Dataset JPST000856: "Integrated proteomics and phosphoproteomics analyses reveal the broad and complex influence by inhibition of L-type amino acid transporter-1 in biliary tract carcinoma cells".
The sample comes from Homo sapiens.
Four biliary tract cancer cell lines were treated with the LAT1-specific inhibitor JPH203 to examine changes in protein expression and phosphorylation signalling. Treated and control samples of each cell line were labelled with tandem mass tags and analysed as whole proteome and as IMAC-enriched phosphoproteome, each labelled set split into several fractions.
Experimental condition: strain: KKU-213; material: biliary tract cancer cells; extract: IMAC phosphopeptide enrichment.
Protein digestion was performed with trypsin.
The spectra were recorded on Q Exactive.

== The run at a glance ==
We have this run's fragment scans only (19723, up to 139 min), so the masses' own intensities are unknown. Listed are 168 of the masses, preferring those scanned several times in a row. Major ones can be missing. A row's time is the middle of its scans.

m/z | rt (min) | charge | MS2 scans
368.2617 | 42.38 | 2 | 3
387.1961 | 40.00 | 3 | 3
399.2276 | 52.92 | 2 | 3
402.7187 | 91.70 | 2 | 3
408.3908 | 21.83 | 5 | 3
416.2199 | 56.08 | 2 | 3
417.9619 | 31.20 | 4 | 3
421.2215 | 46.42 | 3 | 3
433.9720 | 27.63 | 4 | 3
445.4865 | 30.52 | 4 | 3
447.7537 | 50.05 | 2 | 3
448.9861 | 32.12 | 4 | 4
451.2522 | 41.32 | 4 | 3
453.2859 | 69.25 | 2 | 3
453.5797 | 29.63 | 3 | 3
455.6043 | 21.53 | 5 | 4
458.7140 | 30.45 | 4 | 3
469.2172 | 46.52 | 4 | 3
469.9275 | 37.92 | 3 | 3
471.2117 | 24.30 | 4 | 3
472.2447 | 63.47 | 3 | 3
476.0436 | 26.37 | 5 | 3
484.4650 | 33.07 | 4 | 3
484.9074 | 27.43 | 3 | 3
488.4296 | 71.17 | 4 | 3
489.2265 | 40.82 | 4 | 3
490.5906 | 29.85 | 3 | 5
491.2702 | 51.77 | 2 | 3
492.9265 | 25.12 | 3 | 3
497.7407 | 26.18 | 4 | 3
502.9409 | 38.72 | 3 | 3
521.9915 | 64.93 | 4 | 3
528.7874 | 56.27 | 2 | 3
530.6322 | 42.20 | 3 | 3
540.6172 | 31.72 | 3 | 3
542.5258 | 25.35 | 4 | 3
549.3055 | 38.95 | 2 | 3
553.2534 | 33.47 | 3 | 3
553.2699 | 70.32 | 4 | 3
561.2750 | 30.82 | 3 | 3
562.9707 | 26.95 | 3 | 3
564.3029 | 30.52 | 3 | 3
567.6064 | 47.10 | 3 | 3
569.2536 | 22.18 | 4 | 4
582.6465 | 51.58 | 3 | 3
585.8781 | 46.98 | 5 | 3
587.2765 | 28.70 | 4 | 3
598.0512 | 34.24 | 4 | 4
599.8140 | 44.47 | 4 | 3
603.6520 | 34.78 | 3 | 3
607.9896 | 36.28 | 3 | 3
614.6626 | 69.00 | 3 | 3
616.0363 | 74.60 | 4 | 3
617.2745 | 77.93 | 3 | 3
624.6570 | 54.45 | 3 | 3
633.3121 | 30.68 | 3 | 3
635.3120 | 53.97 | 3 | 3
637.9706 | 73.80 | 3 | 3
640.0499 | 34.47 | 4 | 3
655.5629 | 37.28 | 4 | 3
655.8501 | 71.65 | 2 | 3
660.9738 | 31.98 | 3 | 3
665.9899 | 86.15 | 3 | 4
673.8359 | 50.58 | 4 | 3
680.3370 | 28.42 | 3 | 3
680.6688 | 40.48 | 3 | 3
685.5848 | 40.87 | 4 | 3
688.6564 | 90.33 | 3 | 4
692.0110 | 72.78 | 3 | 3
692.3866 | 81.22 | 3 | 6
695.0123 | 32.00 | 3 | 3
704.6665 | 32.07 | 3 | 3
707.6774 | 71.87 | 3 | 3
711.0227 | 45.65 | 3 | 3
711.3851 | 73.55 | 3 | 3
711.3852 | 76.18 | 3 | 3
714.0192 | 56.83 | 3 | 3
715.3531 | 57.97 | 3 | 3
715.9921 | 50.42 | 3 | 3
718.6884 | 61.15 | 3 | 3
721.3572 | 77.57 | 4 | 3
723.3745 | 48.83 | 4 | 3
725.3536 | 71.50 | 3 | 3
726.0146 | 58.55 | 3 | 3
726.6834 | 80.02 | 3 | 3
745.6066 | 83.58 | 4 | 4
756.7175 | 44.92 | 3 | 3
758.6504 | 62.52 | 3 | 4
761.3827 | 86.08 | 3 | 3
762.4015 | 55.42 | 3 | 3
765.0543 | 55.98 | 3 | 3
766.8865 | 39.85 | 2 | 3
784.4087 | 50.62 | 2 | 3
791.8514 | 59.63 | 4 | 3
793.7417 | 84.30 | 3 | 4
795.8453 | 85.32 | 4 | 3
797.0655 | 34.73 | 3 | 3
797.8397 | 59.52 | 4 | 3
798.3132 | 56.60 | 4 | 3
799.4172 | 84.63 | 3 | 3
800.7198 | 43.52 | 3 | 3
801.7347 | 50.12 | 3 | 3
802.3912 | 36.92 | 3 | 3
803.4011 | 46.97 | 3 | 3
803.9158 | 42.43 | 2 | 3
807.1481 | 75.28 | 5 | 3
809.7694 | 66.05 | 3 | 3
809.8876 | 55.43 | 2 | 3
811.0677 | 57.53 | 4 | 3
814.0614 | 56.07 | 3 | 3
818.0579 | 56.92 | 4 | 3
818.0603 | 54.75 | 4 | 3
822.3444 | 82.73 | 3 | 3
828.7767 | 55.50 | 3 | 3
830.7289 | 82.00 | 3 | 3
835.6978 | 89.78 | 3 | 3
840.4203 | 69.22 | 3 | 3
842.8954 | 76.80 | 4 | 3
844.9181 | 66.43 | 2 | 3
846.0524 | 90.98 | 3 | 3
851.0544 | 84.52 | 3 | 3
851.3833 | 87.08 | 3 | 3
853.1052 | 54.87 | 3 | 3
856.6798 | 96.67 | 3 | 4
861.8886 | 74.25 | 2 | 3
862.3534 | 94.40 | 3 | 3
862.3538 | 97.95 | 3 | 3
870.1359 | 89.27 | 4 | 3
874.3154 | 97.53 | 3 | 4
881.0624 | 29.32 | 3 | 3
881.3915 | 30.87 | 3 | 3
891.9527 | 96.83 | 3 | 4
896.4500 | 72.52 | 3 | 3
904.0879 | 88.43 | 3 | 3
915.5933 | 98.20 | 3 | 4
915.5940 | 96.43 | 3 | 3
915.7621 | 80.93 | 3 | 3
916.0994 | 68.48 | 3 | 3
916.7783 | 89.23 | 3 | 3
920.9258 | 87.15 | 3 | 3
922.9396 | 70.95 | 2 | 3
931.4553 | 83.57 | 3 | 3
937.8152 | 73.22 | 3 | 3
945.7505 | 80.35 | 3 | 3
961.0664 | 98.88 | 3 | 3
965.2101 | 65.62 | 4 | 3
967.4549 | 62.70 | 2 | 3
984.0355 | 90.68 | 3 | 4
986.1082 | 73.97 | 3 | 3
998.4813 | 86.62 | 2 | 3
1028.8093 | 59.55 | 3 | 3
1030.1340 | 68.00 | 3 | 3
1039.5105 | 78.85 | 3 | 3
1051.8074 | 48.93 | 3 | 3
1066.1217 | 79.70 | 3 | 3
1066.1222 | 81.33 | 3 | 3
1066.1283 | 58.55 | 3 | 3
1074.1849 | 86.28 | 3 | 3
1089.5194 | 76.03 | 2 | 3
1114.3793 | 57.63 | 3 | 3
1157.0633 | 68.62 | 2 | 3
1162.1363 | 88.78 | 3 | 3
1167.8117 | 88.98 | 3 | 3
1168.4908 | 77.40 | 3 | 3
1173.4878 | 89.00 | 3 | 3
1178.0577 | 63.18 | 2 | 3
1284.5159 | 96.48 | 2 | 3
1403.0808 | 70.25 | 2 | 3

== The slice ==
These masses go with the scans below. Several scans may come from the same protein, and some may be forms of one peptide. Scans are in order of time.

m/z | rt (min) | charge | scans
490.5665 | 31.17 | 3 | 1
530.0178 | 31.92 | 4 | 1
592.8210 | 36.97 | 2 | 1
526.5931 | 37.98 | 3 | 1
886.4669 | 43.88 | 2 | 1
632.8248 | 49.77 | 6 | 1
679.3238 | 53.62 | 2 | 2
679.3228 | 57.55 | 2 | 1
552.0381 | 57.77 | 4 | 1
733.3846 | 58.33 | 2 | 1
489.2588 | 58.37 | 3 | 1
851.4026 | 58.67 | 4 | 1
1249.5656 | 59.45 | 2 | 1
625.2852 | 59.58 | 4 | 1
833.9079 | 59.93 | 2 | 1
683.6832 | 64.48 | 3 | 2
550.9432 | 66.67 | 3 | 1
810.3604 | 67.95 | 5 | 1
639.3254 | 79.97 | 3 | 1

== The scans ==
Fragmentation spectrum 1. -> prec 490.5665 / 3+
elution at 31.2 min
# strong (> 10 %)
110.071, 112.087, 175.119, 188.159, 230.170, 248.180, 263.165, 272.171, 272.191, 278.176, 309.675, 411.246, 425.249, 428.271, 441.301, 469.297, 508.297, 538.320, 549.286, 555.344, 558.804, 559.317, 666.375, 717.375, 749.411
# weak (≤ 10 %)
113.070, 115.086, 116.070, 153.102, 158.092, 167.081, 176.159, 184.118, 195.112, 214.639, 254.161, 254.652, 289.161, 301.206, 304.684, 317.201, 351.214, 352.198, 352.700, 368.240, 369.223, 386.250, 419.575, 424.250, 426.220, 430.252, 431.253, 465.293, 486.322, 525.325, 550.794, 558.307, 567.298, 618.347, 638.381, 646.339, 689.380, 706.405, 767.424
Fragment annotation: none
Proposed peptide: none found

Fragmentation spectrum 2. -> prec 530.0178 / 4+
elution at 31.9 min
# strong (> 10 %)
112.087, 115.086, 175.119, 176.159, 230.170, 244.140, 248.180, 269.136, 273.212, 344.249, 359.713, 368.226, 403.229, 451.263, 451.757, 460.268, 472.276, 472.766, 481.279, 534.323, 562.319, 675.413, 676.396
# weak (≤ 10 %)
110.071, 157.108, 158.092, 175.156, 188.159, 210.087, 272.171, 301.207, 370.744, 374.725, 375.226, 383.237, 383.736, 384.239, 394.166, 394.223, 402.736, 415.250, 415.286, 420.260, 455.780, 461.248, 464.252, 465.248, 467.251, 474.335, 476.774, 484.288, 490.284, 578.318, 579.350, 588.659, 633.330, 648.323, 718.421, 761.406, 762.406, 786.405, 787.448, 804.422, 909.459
Fragment annotation: none
Proposed peptide: not identified

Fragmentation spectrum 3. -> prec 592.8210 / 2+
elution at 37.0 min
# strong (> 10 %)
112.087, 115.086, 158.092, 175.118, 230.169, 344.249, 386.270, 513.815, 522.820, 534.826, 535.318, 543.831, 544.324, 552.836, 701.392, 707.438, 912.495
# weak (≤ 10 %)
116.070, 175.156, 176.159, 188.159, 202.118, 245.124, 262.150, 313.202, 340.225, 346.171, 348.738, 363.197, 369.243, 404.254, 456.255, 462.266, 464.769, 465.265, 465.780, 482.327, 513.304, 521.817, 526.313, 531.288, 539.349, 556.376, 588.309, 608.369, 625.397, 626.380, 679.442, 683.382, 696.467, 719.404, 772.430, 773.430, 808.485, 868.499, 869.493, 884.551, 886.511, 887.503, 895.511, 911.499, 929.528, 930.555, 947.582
Fragment annotation:
ion	m/z
y1 +R	175.118
y2 +S	262.150
y3 +T	363.197
y4 +V	462.266
b1 +[+229.1629]-R	386.270
b3 +IG	556.376
y1-NH3	158.092
y2-NH3	245.124
y3-NH3	346.171
y5-H3PO4	531.288
y6-H3PO4	588.309
y7-H3PO4	701.392
b2-NH3	482.327
b3-NH3	539.349
b4-H3PO4	625.397
b4-H3PO4++	313.202
p-H3PO4++	543.831
immonium R-NH3	112.087
whole tag	230.169
Proposed peptide: [+229.1629]-RIGS[+79.9663]VTSR (99%)

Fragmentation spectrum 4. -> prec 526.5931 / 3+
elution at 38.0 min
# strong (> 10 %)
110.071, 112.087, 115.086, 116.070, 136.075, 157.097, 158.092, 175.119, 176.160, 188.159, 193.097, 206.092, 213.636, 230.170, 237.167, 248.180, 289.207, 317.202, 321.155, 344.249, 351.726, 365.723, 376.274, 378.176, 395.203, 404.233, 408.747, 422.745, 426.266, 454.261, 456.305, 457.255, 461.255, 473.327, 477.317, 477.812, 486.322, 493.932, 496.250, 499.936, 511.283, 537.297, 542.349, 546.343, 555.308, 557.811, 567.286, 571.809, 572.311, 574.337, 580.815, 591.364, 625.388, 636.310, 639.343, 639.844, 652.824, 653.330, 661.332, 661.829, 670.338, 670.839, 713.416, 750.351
Fragment annotation:
ion	m/z
y1 +R	175.119
y3 +GY	395.203
y4 +T	496.250
y5 +A	567.286
b1 +[+229.1629]-S	317.202
b2 +S	404.233
b3 +G	461.255
b4 +L	574.337
b5++ +R	365.723
b6++ +N	422.745
y1-NH3	158.092
y2-NH3	321.155
y3-NH3	378.176
y6-H3PO4	636.310
y7-H3PO4	750.351
b5-NH3	713.416
b7-H3PO4++	457.255
b10-H3PO4++	571.809
a1	289.207
a4	546.343
p-H3PO4+++	493.932
immonium R-NH3	112.087
immonium Y	136.075
whole tag	230.170
b10-H3PO4++ isotope	572.311
Proposed peptide: [+229.1629]-SSGLRNS[+79.9663]ATGYR (99%)

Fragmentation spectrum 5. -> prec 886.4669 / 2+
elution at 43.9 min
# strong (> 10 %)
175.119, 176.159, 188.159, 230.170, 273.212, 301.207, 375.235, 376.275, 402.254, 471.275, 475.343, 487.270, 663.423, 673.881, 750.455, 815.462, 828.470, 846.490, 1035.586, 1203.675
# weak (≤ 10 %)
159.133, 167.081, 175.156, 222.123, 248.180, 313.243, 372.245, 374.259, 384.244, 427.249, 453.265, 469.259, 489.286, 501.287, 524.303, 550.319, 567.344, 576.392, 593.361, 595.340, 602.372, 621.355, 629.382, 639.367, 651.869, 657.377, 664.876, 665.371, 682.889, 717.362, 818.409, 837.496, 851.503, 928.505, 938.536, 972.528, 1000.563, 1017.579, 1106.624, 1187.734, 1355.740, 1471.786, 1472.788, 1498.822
Fragment annotation:
ion	m/z
y1 +K[+229.1629]	376.275
y2 +V	475.343
y3 +T	576.392
y4 +S	663.423
y5 +S	750.455
y6 +T	851.503
y7 +S	938.536
y8 +P	1035.586
y9 +A	1106.624
y10 +P	1203.675
b1 +[+229.1629]-A	301.207
b2 +T	402.254
y8-H2O	1017.579
b2-H2O	384.244
b3-H3PO4	471.275
b5-H3PO4	639.367
a1	273.212
a2	374.259
whole tag	230.170
Proposed peptide: [+229.1629]-ATS[+79.9663]PAPSTSSTVK[+229.1629] (99%)

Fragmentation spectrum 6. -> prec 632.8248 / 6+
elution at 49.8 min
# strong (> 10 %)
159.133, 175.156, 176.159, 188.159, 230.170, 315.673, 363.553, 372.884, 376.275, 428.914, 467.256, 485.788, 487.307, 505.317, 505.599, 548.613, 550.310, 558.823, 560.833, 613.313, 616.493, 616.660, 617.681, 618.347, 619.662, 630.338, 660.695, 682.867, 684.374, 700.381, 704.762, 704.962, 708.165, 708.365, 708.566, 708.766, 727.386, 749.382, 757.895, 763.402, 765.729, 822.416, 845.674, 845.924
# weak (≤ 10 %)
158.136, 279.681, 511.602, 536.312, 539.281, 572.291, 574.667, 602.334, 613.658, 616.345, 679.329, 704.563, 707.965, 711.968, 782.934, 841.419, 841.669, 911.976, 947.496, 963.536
Fragment annotation: none
Proposed peptide: no reliable match

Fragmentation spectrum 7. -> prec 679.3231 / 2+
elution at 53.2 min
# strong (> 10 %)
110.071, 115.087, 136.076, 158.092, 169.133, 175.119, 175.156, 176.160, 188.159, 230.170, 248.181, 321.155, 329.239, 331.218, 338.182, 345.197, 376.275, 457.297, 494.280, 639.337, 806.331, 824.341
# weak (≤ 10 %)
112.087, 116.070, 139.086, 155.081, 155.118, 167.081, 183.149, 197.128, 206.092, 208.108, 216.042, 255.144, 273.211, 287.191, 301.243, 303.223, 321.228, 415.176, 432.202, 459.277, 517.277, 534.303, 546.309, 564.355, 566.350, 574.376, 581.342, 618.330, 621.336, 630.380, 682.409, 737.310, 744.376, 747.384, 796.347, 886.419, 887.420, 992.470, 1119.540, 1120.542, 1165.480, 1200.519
Fragment annotation:
ion	m/z
y1 +R	175.119
y2 +Y	338.182
y4 +PV	534.303
y5 +S	621.336
b1 +[+229.1629]-T	331.218
b2 +Y	494.280
b3 +Y[+79.9663]	737.310
b4 +S	824.341
y1-NH3	158.092
y2-NH3	321.155
y4-NH3	517.277
b4-H2O	806.331
a1	303.223
a4	796.347
immonium R-NH3	112.087
immonium Y	136.076
immonium Y(ph)	216.042
whole tag	230.170
Proposed peptide: [+229.1629]-TYY[+79.9663]SPVYR (90%) or [+229.1629]-TY[+79.9663]YSPVYR (5%)

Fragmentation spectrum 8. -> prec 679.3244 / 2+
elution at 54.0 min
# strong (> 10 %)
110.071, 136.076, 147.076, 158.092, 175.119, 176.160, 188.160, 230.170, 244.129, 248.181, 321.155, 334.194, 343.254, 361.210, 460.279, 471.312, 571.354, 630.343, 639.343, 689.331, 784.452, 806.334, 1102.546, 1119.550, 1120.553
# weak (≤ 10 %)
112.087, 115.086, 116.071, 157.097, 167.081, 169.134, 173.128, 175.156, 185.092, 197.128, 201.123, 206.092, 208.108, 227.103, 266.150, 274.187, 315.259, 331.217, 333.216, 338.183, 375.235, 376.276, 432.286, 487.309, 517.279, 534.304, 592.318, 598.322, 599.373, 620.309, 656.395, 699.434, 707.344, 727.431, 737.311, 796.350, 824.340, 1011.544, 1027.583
Same precursor as scan 7. A modification may sit on another residue here, which would move the fragments between the two sites. Recurring here: that scan's b1, b3, b4, y1, y2 and y4.
Fragment annotation:
ion	m/z
y1 +R	175.119
y2 +Y	338.183
y4 +PV	534.304
b1 +[+229.1629]-T	331.217
b3 +Y[+79.9663]Y	737.311
b4 +S	824.340
y1-NH3	158.092
y2-NH3	321.155
y4-NH3	517.279
b4-H2O	806.334
a4	796.350
immonium R-NH3	112.087
immonium Y	136.076
whole tag	230.170
Proposed peptide: [+229.1629]-TY[+79.9663]YSPVYR (65%) or [+229.1629]-TYY[+79.9663]SPVYR (35%)

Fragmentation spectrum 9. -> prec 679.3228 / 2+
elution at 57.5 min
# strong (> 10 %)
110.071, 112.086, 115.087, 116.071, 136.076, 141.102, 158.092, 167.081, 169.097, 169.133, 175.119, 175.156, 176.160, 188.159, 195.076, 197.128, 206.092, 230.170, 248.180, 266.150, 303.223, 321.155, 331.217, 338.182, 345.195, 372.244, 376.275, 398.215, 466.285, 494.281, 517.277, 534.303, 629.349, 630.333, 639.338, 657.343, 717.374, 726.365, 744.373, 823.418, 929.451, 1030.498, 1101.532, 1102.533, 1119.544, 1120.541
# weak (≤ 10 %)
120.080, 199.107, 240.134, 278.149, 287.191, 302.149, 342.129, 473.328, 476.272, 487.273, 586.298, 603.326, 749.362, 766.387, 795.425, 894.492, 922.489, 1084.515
Same precursor as scan 7, but 4 min later. A modification may sit on another residue here, which would move the fragments between the two sites. Recurring here: that scan's b1, b2, y1, y2 and y4.
Fragment annotation:
ion	m/z
y1 +R	175.119
y2 +Y	338.182
y4 +PV	534.303
b1 +[+229.1629]-T	331.217
b2 +Y	494.281
b3 +Y	657.343
y1-NH3	158.092
y2-NH3	321.155
y4-NH3	517.277
y5-H3PO4	603.326
y6-H3PO4	766.387
y7-H3PO4	929.451
b2-H2O	476.272
b3-H2O	639.338
b4-H3PO4	726.365
b5-H3PO4	823.418
b6-H3PO4	922.489
a1	303.223
a2	466.285
a3	629.349
p-H3PO4++	630.333
int. PV-CO	169.133
int. PV	197.128
immonium R-NH3	112.086
immonium Y	136.076
whole tag	230.170
Proposed peptide: [+229.1629]-TYYS[+79.9663]PVYR (99%)

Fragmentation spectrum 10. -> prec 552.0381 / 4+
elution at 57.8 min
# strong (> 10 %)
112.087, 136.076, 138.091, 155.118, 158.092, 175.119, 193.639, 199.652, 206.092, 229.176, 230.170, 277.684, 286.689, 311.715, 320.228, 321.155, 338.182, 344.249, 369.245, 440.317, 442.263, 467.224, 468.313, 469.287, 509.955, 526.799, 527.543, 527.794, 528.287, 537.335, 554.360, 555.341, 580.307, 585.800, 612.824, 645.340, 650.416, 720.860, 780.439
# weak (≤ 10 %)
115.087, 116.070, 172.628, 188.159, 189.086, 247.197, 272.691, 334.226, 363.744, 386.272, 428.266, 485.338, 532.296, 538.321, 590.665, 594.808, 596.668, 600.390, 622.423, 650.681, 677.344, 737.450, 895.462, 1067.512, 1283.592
Fragment annotation:
ion	m/z
y1 +R	175.119
y2 +Y	338.182
y3 +E	467.224
y4 +I	580.307
y5++ +K[+229.1629]	469.287
y6++ +D	526.799
y8++ +GD	612.824
y9++ +E	677.344
y10++ +S	720.860
b1 +[+229.1629]-R	386.272
b1++	193.639
b2 +V	485.338
y1-NH3	158.092
y2-NH3	321.155
b2-NH3	468.313
b3-H3PO4	554.360
b3-H3PO4++	277.684
b4-H3PO4++	334.226
b6-H3PO4++	442.263
b8-H3PO4++	528.287
b9-H3PO4++	585.800
p-H3PO4++++	527.543
int. K[+229.1629]IE	600.390
int. GDDK[+229.1629]	645.340
immonium R-NH3	112.087
immonium Y	136.076
whole tag	230.170
p-H3PO4++++ isotope	527.794
Proposed peptide: [+229.1629]-RVS[+79.9663]ISEGDDK[+229.1629]IEYR (98%)

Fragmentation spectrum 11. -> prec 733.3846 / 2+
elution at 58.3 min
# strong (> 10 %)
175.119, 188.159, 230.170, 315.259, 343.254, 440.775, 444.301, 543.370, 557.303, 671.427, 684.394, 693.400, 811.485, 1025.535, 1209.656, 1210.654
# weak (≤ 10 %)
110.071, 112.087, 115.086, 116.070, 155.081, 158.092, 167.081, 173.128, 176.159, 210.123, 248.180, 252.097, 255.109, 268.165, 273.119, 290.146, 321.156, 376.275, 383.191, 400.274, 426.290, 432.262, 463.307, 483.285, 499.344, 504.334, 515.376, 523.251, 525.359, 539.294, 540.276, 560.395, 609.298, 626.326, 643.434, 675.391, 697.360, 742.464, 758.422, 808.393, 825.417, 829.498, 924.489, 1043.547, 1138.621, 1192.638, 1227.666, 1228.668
Fragment annotation:
ion	m/z
y1 +R	175.119
y2 +D	290.146
y5 +PGL	557.303
b1 +[+229.1629]-I	343.254
b2 +T	444.301
b3 +V	543.370
b4 +Q	671.427
b5 +A	742.464
y1-NH3	158.092
y2-NH3	273.119
y5-H2O	539.294
y5-NH3	540.276
y6-H3PO4	626.326
y7-H3PO4	697.360
y8-H3PO4	825.417
y9-H3PO4	924.489
y10-H3PO4	1025.535
b2-H2O	426.290
b3-H2O	525.359
b6-H3PO4	811.485
a1	315.259
a3	515.376
a4	643.434
p-H3PO4++	684.394
int. PG	155.081
int. PGL	268.165
int. PGLD	383.191
immonium R-NH3	112.087
whole tag	230.170
Proposed peptide: [+229.1629]-ITVQAS[+79.9663]PGLDR (99%)

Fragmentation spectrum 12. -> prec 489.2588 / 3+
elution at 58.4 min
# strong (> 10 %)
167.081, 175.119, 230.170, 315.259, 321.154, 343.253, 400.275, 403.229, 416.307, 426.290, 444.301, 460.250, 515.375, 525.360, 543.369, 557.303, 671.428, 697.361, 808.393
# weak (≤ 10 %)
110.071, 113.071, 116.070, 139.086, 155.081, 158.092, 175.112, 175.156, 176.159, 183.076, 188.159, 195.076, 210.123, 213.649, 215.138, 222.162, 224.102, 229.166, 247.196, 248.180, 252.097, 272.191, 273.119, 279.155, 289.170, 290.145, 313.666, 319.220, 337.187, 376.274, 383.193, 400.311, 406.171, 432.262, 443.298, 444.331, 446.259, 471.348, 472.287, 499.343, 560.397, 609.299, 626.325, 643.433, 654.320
Same neutral mass as scan 11, at another charge and at about the same time. The peaks in common include that scan's b1, b2, b3, b4, y1, y2 and y5.
Fragment annotation:
ion	m/z
y1 +R	175.119
y2 +D	290.145
y3 +L	403.229
y4 +G	460.250
y5 +P	557.303
y5++	279.155
b1 +[+229.1629]-I	343.253
b2 +T	444.301
b3 +V	543.369
b4 +Q	671.428
y1-NH3	158.092
y2-NH3	273.119
y6-H3PO4	626.325
y6-H3PO4++	313.666
y7-H3PO4	697.361
b2-H2O	426.290
b3-H2O	525.360
a1	315.259
a2	416.307
a3	515.375
a4	643.433
int. PG	155.081
int. PGLD	383.193
whole tag	230.170
Proposed peptide: [+229.1629]-ITVQAS[+79.9663]PGLDR (99%)

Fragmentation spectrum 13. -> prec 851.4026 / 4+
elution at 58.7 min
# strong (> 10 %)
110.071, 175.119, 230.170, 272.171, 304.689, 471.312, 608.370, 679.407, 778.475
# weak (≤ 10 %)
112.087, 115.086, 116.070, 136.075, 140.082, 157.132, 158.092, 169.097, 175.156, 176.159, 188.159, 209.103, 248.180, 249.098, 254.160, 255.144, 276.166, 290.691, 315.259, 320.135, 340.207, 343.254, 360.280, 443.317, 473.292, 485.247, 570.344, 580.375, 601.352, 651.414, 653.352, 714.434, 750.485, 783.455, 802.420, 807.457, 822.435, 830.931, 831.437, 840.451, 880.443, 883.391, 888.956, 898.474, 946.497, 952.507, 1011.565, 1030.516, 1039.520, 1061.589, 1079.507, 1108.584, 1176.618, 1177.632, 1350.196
Fragment annotation:
ion	m/z
y1 +R	175.119
y2 +P	272.171
b1 +[+229.1629]-L	343.254
b2 +Q	471.312
b3 +H	608.370
b3++	304.689
b4 +A	679.407
b4++	340.207
b5 +V	778.475
b8 +PAD	1061.589
b9 +D	1176.618
y1-NH3	158.092
y2-H2O	254.160
y2-NH3	255.144
b14-H3PO4++	830.931
a1	315.259
a2	443.317
a3	580.375
a4	651.414
a5	750.485
int. PA	169.097
int. HA	209.103
int. K[+229.1629]D	473.292
int. K[+229.1629]DP	570.344
int. QK[+229.1629]D	601.352
int. IQK[+229.1629]D	714.434
immonium H	110.071
immonium R-NH3	112.087
whole tag	230.170
b14-H3PO4++ isotope	831.437
Proposed peptide: [+229.1629]-LQHAVPADDGTTRS[+79.9663]PS[+79.9663]IDS[+79.9663]IQK[+229.1629]DPR (40%) or [+229.1629]-LQHAVPADDGT[+79.9663]TRS[+79.9663]PS[+79.9663]IDSIQK[+229.1629]DPR (5%) or [+229.1629]-LQHAVPADDGT[+79.9663]TRS[+79.9663]PSIDS[+79.9663]IQK[+229.1629]DPR (5%) or [+229.1629]-LQHAVPADDGT[+79.9663]TRSPS[+79.9663]IDS[+79.9663]IQK[+229.1629]DPR (5%) or something unlisted (45%)

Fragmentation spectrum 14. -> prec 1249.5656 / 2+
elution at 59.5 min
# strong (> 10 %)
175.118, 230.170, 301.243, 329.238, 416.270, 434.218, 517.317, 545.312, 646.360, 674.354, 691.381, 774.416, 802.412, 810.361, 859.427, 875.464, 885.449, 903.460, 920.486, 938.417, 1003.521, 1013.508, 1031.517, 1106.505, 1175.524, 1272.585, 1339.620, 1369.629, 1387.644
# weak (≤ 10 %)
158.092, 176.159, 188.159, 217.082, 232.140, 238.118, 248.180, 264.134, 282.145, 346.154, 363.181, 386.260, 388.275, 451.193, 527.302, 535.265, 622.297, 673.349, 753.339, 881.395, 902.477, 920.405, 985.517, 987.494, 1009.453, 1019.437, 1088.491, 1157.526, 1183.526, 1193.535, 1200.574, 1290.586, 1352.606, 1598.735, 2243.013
Fragment annotation:
ion	m/z
y1 +R	175.118
y2 +G	232.140
y3 +M	363.181
y4 +A	434.218
y5 +T	535.265
y6 +S	622.297
y7 +M	753.339
y8 +G	810.361
y9 +A	881.395
y10 +G	938.417
y11 +A	1009.453
y12 +P	1106.505
b1 +[+229.1629]-V	329.238
b2 +S	416.270
b3 +E	545.312
b4 +E	674.354
b5 +Q	802.412
b6 +T	903.460
b7 +Q	1031.517
y1-NH3	158.092
y3-NH3	346.154
y10-H2O	920.405
y12-H2O	1088.491
y13-H3PO4	1175.524
y14-H3PO4	1272.585
y15-H3PO4	1369.629
y17-H3PO4	1598.735
b3-H2O	527.302
b6-H2O	885.449
b7-H2O	1013.508
a1	301.243
a2	388.275
a3	517.317
a4	646.360
a5	774.416
a6	875.464
a7	1003.521
p-H3PO4++	1200.574
int. SE	217.082
whole tag	230.170
Proposed peptide: [+229.1629]-VSEEQTQPPS[+79.9663]PAGAGMSTAMGR (99%)

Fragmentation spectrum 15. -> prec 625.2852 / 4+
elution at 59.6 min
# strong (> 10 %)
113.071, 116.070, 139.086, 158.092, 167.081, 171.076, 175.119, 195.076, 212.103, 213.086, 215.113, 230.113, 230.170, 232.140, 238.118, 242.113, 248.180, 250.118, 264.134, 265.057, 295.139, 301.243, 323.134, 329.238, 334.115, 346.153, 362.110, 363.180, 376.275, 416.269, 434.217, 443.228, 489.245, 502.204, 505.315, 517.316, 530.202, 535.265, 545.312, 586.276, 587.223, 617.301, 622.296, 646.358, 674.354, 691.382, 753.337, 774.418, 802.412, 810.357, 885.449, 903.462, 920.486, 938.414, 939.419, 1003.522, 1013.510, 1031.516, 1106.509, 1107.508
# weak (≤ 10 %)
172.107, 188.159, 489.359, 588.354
The same neutral mass as scan 14, in a different charge state and at about the same time. Recurring here: scan 14's y3, y4, y5, y6, y7, y8, y10 and y12.
Fragment annotation:
ion	m/z
y1 +R	175.119
y2 +G	232.140
y3 +M	363.180
y4 +A	434.217
y5 +T	535.265
y6 +S	622.296
y7 +M	753.337
y8 +G	810.357
y10 +GA	938.414
y12 +PA	1106.509
b1 +[+229.1629]-V	329.238
b2 +S	416.269
b3 +E	545.312
b4 +E	674.354
b5 +Q	802.412
b6 +T	903.462
b7 +Q	1031.516
y1-NH3	158.092
y2-NH3	215.113
y3-NH3	346.153
b6-H2O	885.449
b7-H2O	1013.510
a1	301.243
a3	517.316
a4	646.358
a5	774.418
a7	1003.522
int. QT-H2O	212.103
int. QT	230.113
int. PS[+79.9663]	265.057
int. PPS[+79.9663]	362.110
int. PPS[+79.9663]PA	530.202
int. PPS[+79.9663]PAG	587.223
whole tag	230.170
Proposed peptide: [+229.1629]-VSEEQTQPPS[+79.9663]PAGAGMSTAMGR (98%)

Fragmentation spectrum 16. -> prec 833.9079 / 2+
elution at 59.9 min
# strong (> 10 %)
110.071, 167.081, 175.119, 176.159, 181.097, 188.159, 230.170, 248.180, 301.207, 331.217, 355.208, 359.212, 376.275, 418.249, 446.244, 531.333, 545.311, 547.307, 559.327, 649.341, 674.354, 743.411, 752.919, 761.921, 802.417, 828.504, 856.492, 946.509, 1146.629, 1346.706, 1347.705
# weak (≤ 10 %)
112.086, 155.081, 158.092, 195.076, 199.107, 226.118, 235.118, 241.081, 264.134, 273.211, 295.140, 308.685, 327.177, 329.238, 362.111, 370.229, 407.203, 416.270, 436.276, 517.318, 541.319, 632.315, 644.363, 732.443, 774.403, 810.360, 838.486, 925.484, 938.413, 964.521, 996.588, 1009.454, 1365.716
Fragment annotation:
ion	m/z
y1 +R	175.119
b1 +[+229.1629]-E	359.212
b2 +S	446.244
b3 +I	559.327
b5 +PS	743.411
b6 +L	856.492
y1-NH3	158.092
y3-CH4SO	355.208
b3-H2O	541.319
b6-H2O	838.486
a1	331.217
a2	418.249
a3	531.333
a6	828.504
immonium R-NH3	112.086
whole tag	230.170
Proposed peptide: [+229.1629]-ESIPSLPQS[+79.9663]PM[+15.9949]R (99%)

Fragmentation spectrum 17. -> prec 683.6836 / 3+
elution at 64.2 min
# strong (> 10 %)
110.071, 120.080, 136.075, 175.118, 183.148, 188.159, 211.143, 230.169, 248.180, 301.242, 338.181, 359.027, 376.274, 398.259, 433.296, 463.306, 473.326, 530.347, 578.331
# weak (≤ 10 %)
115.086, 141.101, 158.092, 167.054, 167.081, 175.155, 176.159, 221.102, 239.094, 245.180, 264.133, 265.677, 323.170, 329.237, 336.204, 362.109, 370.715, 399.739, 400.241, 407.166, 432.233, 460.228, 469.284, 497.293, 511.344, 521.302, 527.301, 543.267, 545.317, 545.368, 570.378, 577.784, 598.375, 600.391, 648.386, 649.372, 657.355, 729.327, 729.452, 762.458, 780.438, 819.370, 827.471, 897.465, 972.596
Against scan 10, this peptide measures about 156.09 Da lighter. Recurring here: that scan's y1, y2 and y5++. Moved by the same mass: that scan's b2 to 329.237 (b1 here).
Fragment annotation:
ion	m/z
y1 +R	175.118
y2 +Y	338.181
y5++ +K[+229.1629]IE	469.284
b1 +[+229.1629]-V	329.237
y1-NH3	158.092
b2-H3PO4	398.259
b3-H3PO4	511.344
b4-H3PO4	598.375
a1	301.242
immonium Y	136.075
whole tag	230.169
Proposed peptide: [+229.1629]-VS[+79.9663]ISEGDDK[+229.1629]IEYR (90%) or [+229.1629]-VSIS[+79.9663]EGDDK[+229.1629]IEYR (10%)

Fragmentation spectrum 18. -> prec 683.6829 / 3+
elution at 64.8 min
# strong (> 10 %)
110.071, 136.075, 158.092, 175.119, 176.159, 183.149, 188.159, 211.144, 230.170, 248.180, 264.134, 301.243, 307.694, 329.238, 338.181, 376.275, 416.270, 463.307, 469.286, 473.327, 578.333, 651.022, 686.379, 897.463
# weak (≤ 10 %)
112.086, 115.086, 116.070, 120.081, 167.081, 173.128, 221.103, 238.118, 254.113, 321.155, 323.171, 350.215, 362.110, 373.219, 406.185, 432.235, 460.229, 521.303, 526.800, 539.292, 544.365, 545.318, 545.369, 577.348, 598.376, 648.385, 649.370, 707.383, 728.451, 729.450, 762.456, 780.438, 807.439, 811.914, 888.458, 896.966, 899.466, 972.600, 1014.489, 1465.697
The same precursor as scan 17. A modification may sit on another residue here, which would move the fragments between the two sites. Shared peaks include scan 17's b1, y1, y2 and y5++.
Fragment annotation:
ion	m/z
y1 +R	175.119
y2 +Y	338.181
y5++ +K[+229.1629]IE	469.286
y6++ +D	526.800
b1 +[+229.1629]-V	329.238
b2 +S	416.270
y1-NH3	158.092
y2-NH3	321.155
y12-H3PO4++	811.914
b4-H3PO4	598.376
b7-H3PO4	899.466
b8-H3PO4	1014.489
b9-H3PO4++	686.379
b11-H3PO4++	807.439
a1	301.243
p-H3PO4+++	651.022
immonium R-NH3	112.086
immonium Y	136.075
whole tag	230.170
Proposed peptide: [+229.1629]-VSIS[+79.9663]EGDDK[+229.1629]IEYR (99%)

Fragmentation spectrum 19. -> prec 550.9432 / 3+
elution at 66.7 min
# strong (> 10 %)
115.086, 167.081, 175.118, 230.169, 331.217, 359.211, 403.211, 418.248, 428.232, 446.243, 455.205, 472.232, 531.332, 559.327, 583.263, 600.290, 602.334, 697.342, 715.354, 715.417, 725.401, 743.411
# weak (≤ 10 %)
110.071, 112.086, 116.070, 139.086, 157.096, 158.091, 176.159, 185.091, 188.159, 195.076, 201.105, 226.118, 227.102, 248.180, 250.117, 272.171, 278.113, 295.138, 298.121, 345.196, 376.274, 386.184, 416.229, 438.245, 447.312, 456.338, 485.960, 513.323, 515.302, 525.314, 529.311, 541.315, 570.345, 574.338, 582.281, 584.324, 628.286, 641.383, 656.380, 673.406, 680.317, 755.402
Relative to scan 16, this peptide measures about 15.99 Da lighter. The peaks in common include that scan's b1, b2, b3, b5 and y1.
Fragment annotation:
ion	m/z
y1 +R	175.118
y3 +PM	403.211
b1 +[+229.1629]-E	359.211
b2 +S	446.243
b3 +I	559.327
b4 +P	656.380
b5 +S	743.411
y1-NH3	158.091
y3-NH3	386.184
y4-H3PO4	472.232
y5-H3PO4	600.290
y6-H3PO4	697.342
b2-H2O	428.232
b3-H2O	541.315
b5-H2O	725.401
a1	331.217
a2	418.248
a3	531.332
a5	715.417
int. PS-CO	157.096
int. PS-H2O	167.081
int. PS	185.091
int. PQ	226.118
immonium R-NH3	112.086
whole tag	230.169
Proposed peptide: [+229.1629]-ESIPSLPQS[+79.9663]PMR (98%)

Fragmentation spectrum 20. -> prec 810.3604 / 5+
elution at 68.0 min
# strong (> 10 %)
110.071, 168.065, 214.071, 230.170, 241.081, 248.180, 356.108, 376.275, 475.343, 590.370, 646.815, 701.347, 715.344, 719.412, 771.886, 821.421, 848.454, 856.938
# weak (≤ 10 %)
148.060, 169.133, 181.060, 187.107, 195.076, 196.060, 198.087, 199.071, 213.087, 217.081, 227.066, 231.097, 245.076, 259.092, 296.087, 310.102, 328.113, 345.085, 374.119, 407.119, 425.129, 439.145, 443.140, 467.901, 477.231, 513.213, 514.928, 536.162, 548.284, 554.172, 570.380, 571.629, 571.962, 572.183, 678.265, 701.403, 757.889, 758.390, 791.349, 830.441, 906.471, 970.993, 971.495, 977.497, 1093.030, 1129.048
Fragment annotation: none
Proposed peptide: no confident match

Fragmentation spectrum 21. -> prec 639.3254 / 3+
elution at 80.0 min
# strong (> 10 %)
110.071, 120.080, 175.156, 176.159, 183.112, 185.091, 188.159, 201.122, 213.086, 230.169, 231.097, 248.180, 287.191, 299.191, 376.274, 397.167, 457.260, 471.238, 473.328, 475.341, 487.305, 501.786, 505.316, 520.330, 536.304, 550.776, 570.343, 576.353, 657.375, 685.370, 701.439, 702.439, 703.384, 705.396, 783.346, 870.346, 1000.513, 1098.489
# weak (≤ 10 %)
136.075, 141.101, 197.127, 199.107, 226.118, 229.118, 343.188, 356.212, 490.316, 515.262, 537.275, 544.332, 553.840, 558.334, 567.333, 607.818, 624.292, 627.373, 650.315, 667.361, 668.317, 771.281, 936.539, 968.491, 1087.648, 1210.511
Fragment annotation:
ion	m/z
y1 +K[+229.1629]	376.274
y2 +E	505.316
y3 +A	576.353
y4 +E	705.396
b1 +[+229.1629]-G	287.191
b4 +S[+79.9663]TL	668.317
b5 +D	783.346
b8 +LSD	1098.489
y2-H2O	487.305
b2-H3PO4	356.212
b3-H3PO4	457.260
b4-H3PO4	570.343
b5-H3PO4	685.370
b8-H3PO4	1000.513
whole tag	230.169
Proposed peptide: [+229.1629]-GS[+79.9663]TLDLSDLEAEK[+229.1629] (85%) or [+229.1629]-GST[+79.9663]LDLSDLEAEK[+229.1629] (15%)

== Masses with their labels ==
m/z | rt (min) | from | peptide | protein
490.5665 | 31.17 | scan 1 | not assigned | -
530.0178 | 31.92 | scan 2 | not assigned | -
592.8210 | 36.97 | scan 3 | [+229.1629]-RIGS[+79.9663]VTSR | PKP4
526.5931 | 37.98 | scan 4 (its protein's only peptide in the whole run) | [+229.1629]-SSGLRNS[+79.9663]ATGYR | LNPEP (rests on one peptide)
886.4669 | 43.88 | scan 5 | [+229.1629]-ATS[+79.9663]PAPSTSSTVK[+229.1629] | IFI16
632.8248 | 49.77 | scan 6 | not assigned | -
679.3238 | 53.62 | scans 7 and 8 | [+229.1629]-TYY[+79.9663]SPVYR (site uncertain) | PKP4
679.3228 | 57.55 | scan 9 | [+229.1629]-TYYS[+79.9663]PVYR | PKP4
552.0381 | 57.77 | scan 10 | [+229.1629]-RVS[+79.9663]ISEGDDK[+229.1629]IEYR | FBL
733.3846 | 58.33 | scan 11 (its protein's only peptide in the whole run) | [+229.1629]-ITVQAS[+79.9663]PGLDR | MAP3K11 (rests on one peptide)
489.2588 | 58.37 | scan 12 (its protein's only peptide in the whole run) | [+229.1629]-ITVQAS[+79.9663]PGLDR | MAP3K11 (rests on one peptide)
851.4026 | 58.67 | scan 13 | [+229.1629]-LQHAVPADDGTTRS[+79.9663]PS[+79.9663]IDS[+79.9663]IQK[+229.1629]DPR (only a guess) | PKP4, if the peptide is right
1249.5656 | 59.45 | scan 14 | [+229.1629]-VSEEQTQPPS[+79.9663]PAGAGMSTAMGR | IFI16
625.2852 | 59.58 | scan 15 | [+229.1629]-VSEEQTQPPS[+79.9663]PAGAGMSTAMGR | IFI16
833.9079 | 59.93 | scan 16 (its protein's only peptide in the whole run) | [+229.1629]-ESIPSLPQS[+79.9663]PM[+15.9949]R | KMT2C (rests on one peptide)
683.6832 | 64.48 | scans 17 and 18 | [+229.1629]-VSIS[+79.9663]EGDDK[+229.1629]IEYR | FBL
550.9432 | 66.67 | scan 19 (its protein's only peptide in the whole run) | [+229.1629]-ESIPSLPQS[+79.9663]PMR | KMT2C (rests on one peptide)
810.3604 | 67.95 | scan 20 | not assigned | -
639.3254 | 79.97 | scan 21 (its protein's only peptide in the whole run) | [+229.1629]-GS[+79.9663]TLDLSDLEAEK[+229.1629] (site uncertain) | SCD (rests on one peptide)

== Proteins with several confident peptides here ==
- Scans 3, 7, 8 and 9: 2 peptides of Plakophilin-4 (PKP4, Q99569). These scans cover residues 287-294 and 419-426 of its 1192 residues. Scan 13 may belong here too.
- Scans 5, 14 and 15: 2 peptides of Gamma-interferon-inducible protein 16 (IFI16, Q16666). These scans cover residues 104-116 and 144-165 of its 785 residues.
- Scans 10, 17 and 18: 2 peptides of rRNA 2'-O-methyltransferase fibrillarin (FBL, P22087). These scans cover residues 122-135 of its 321 residues.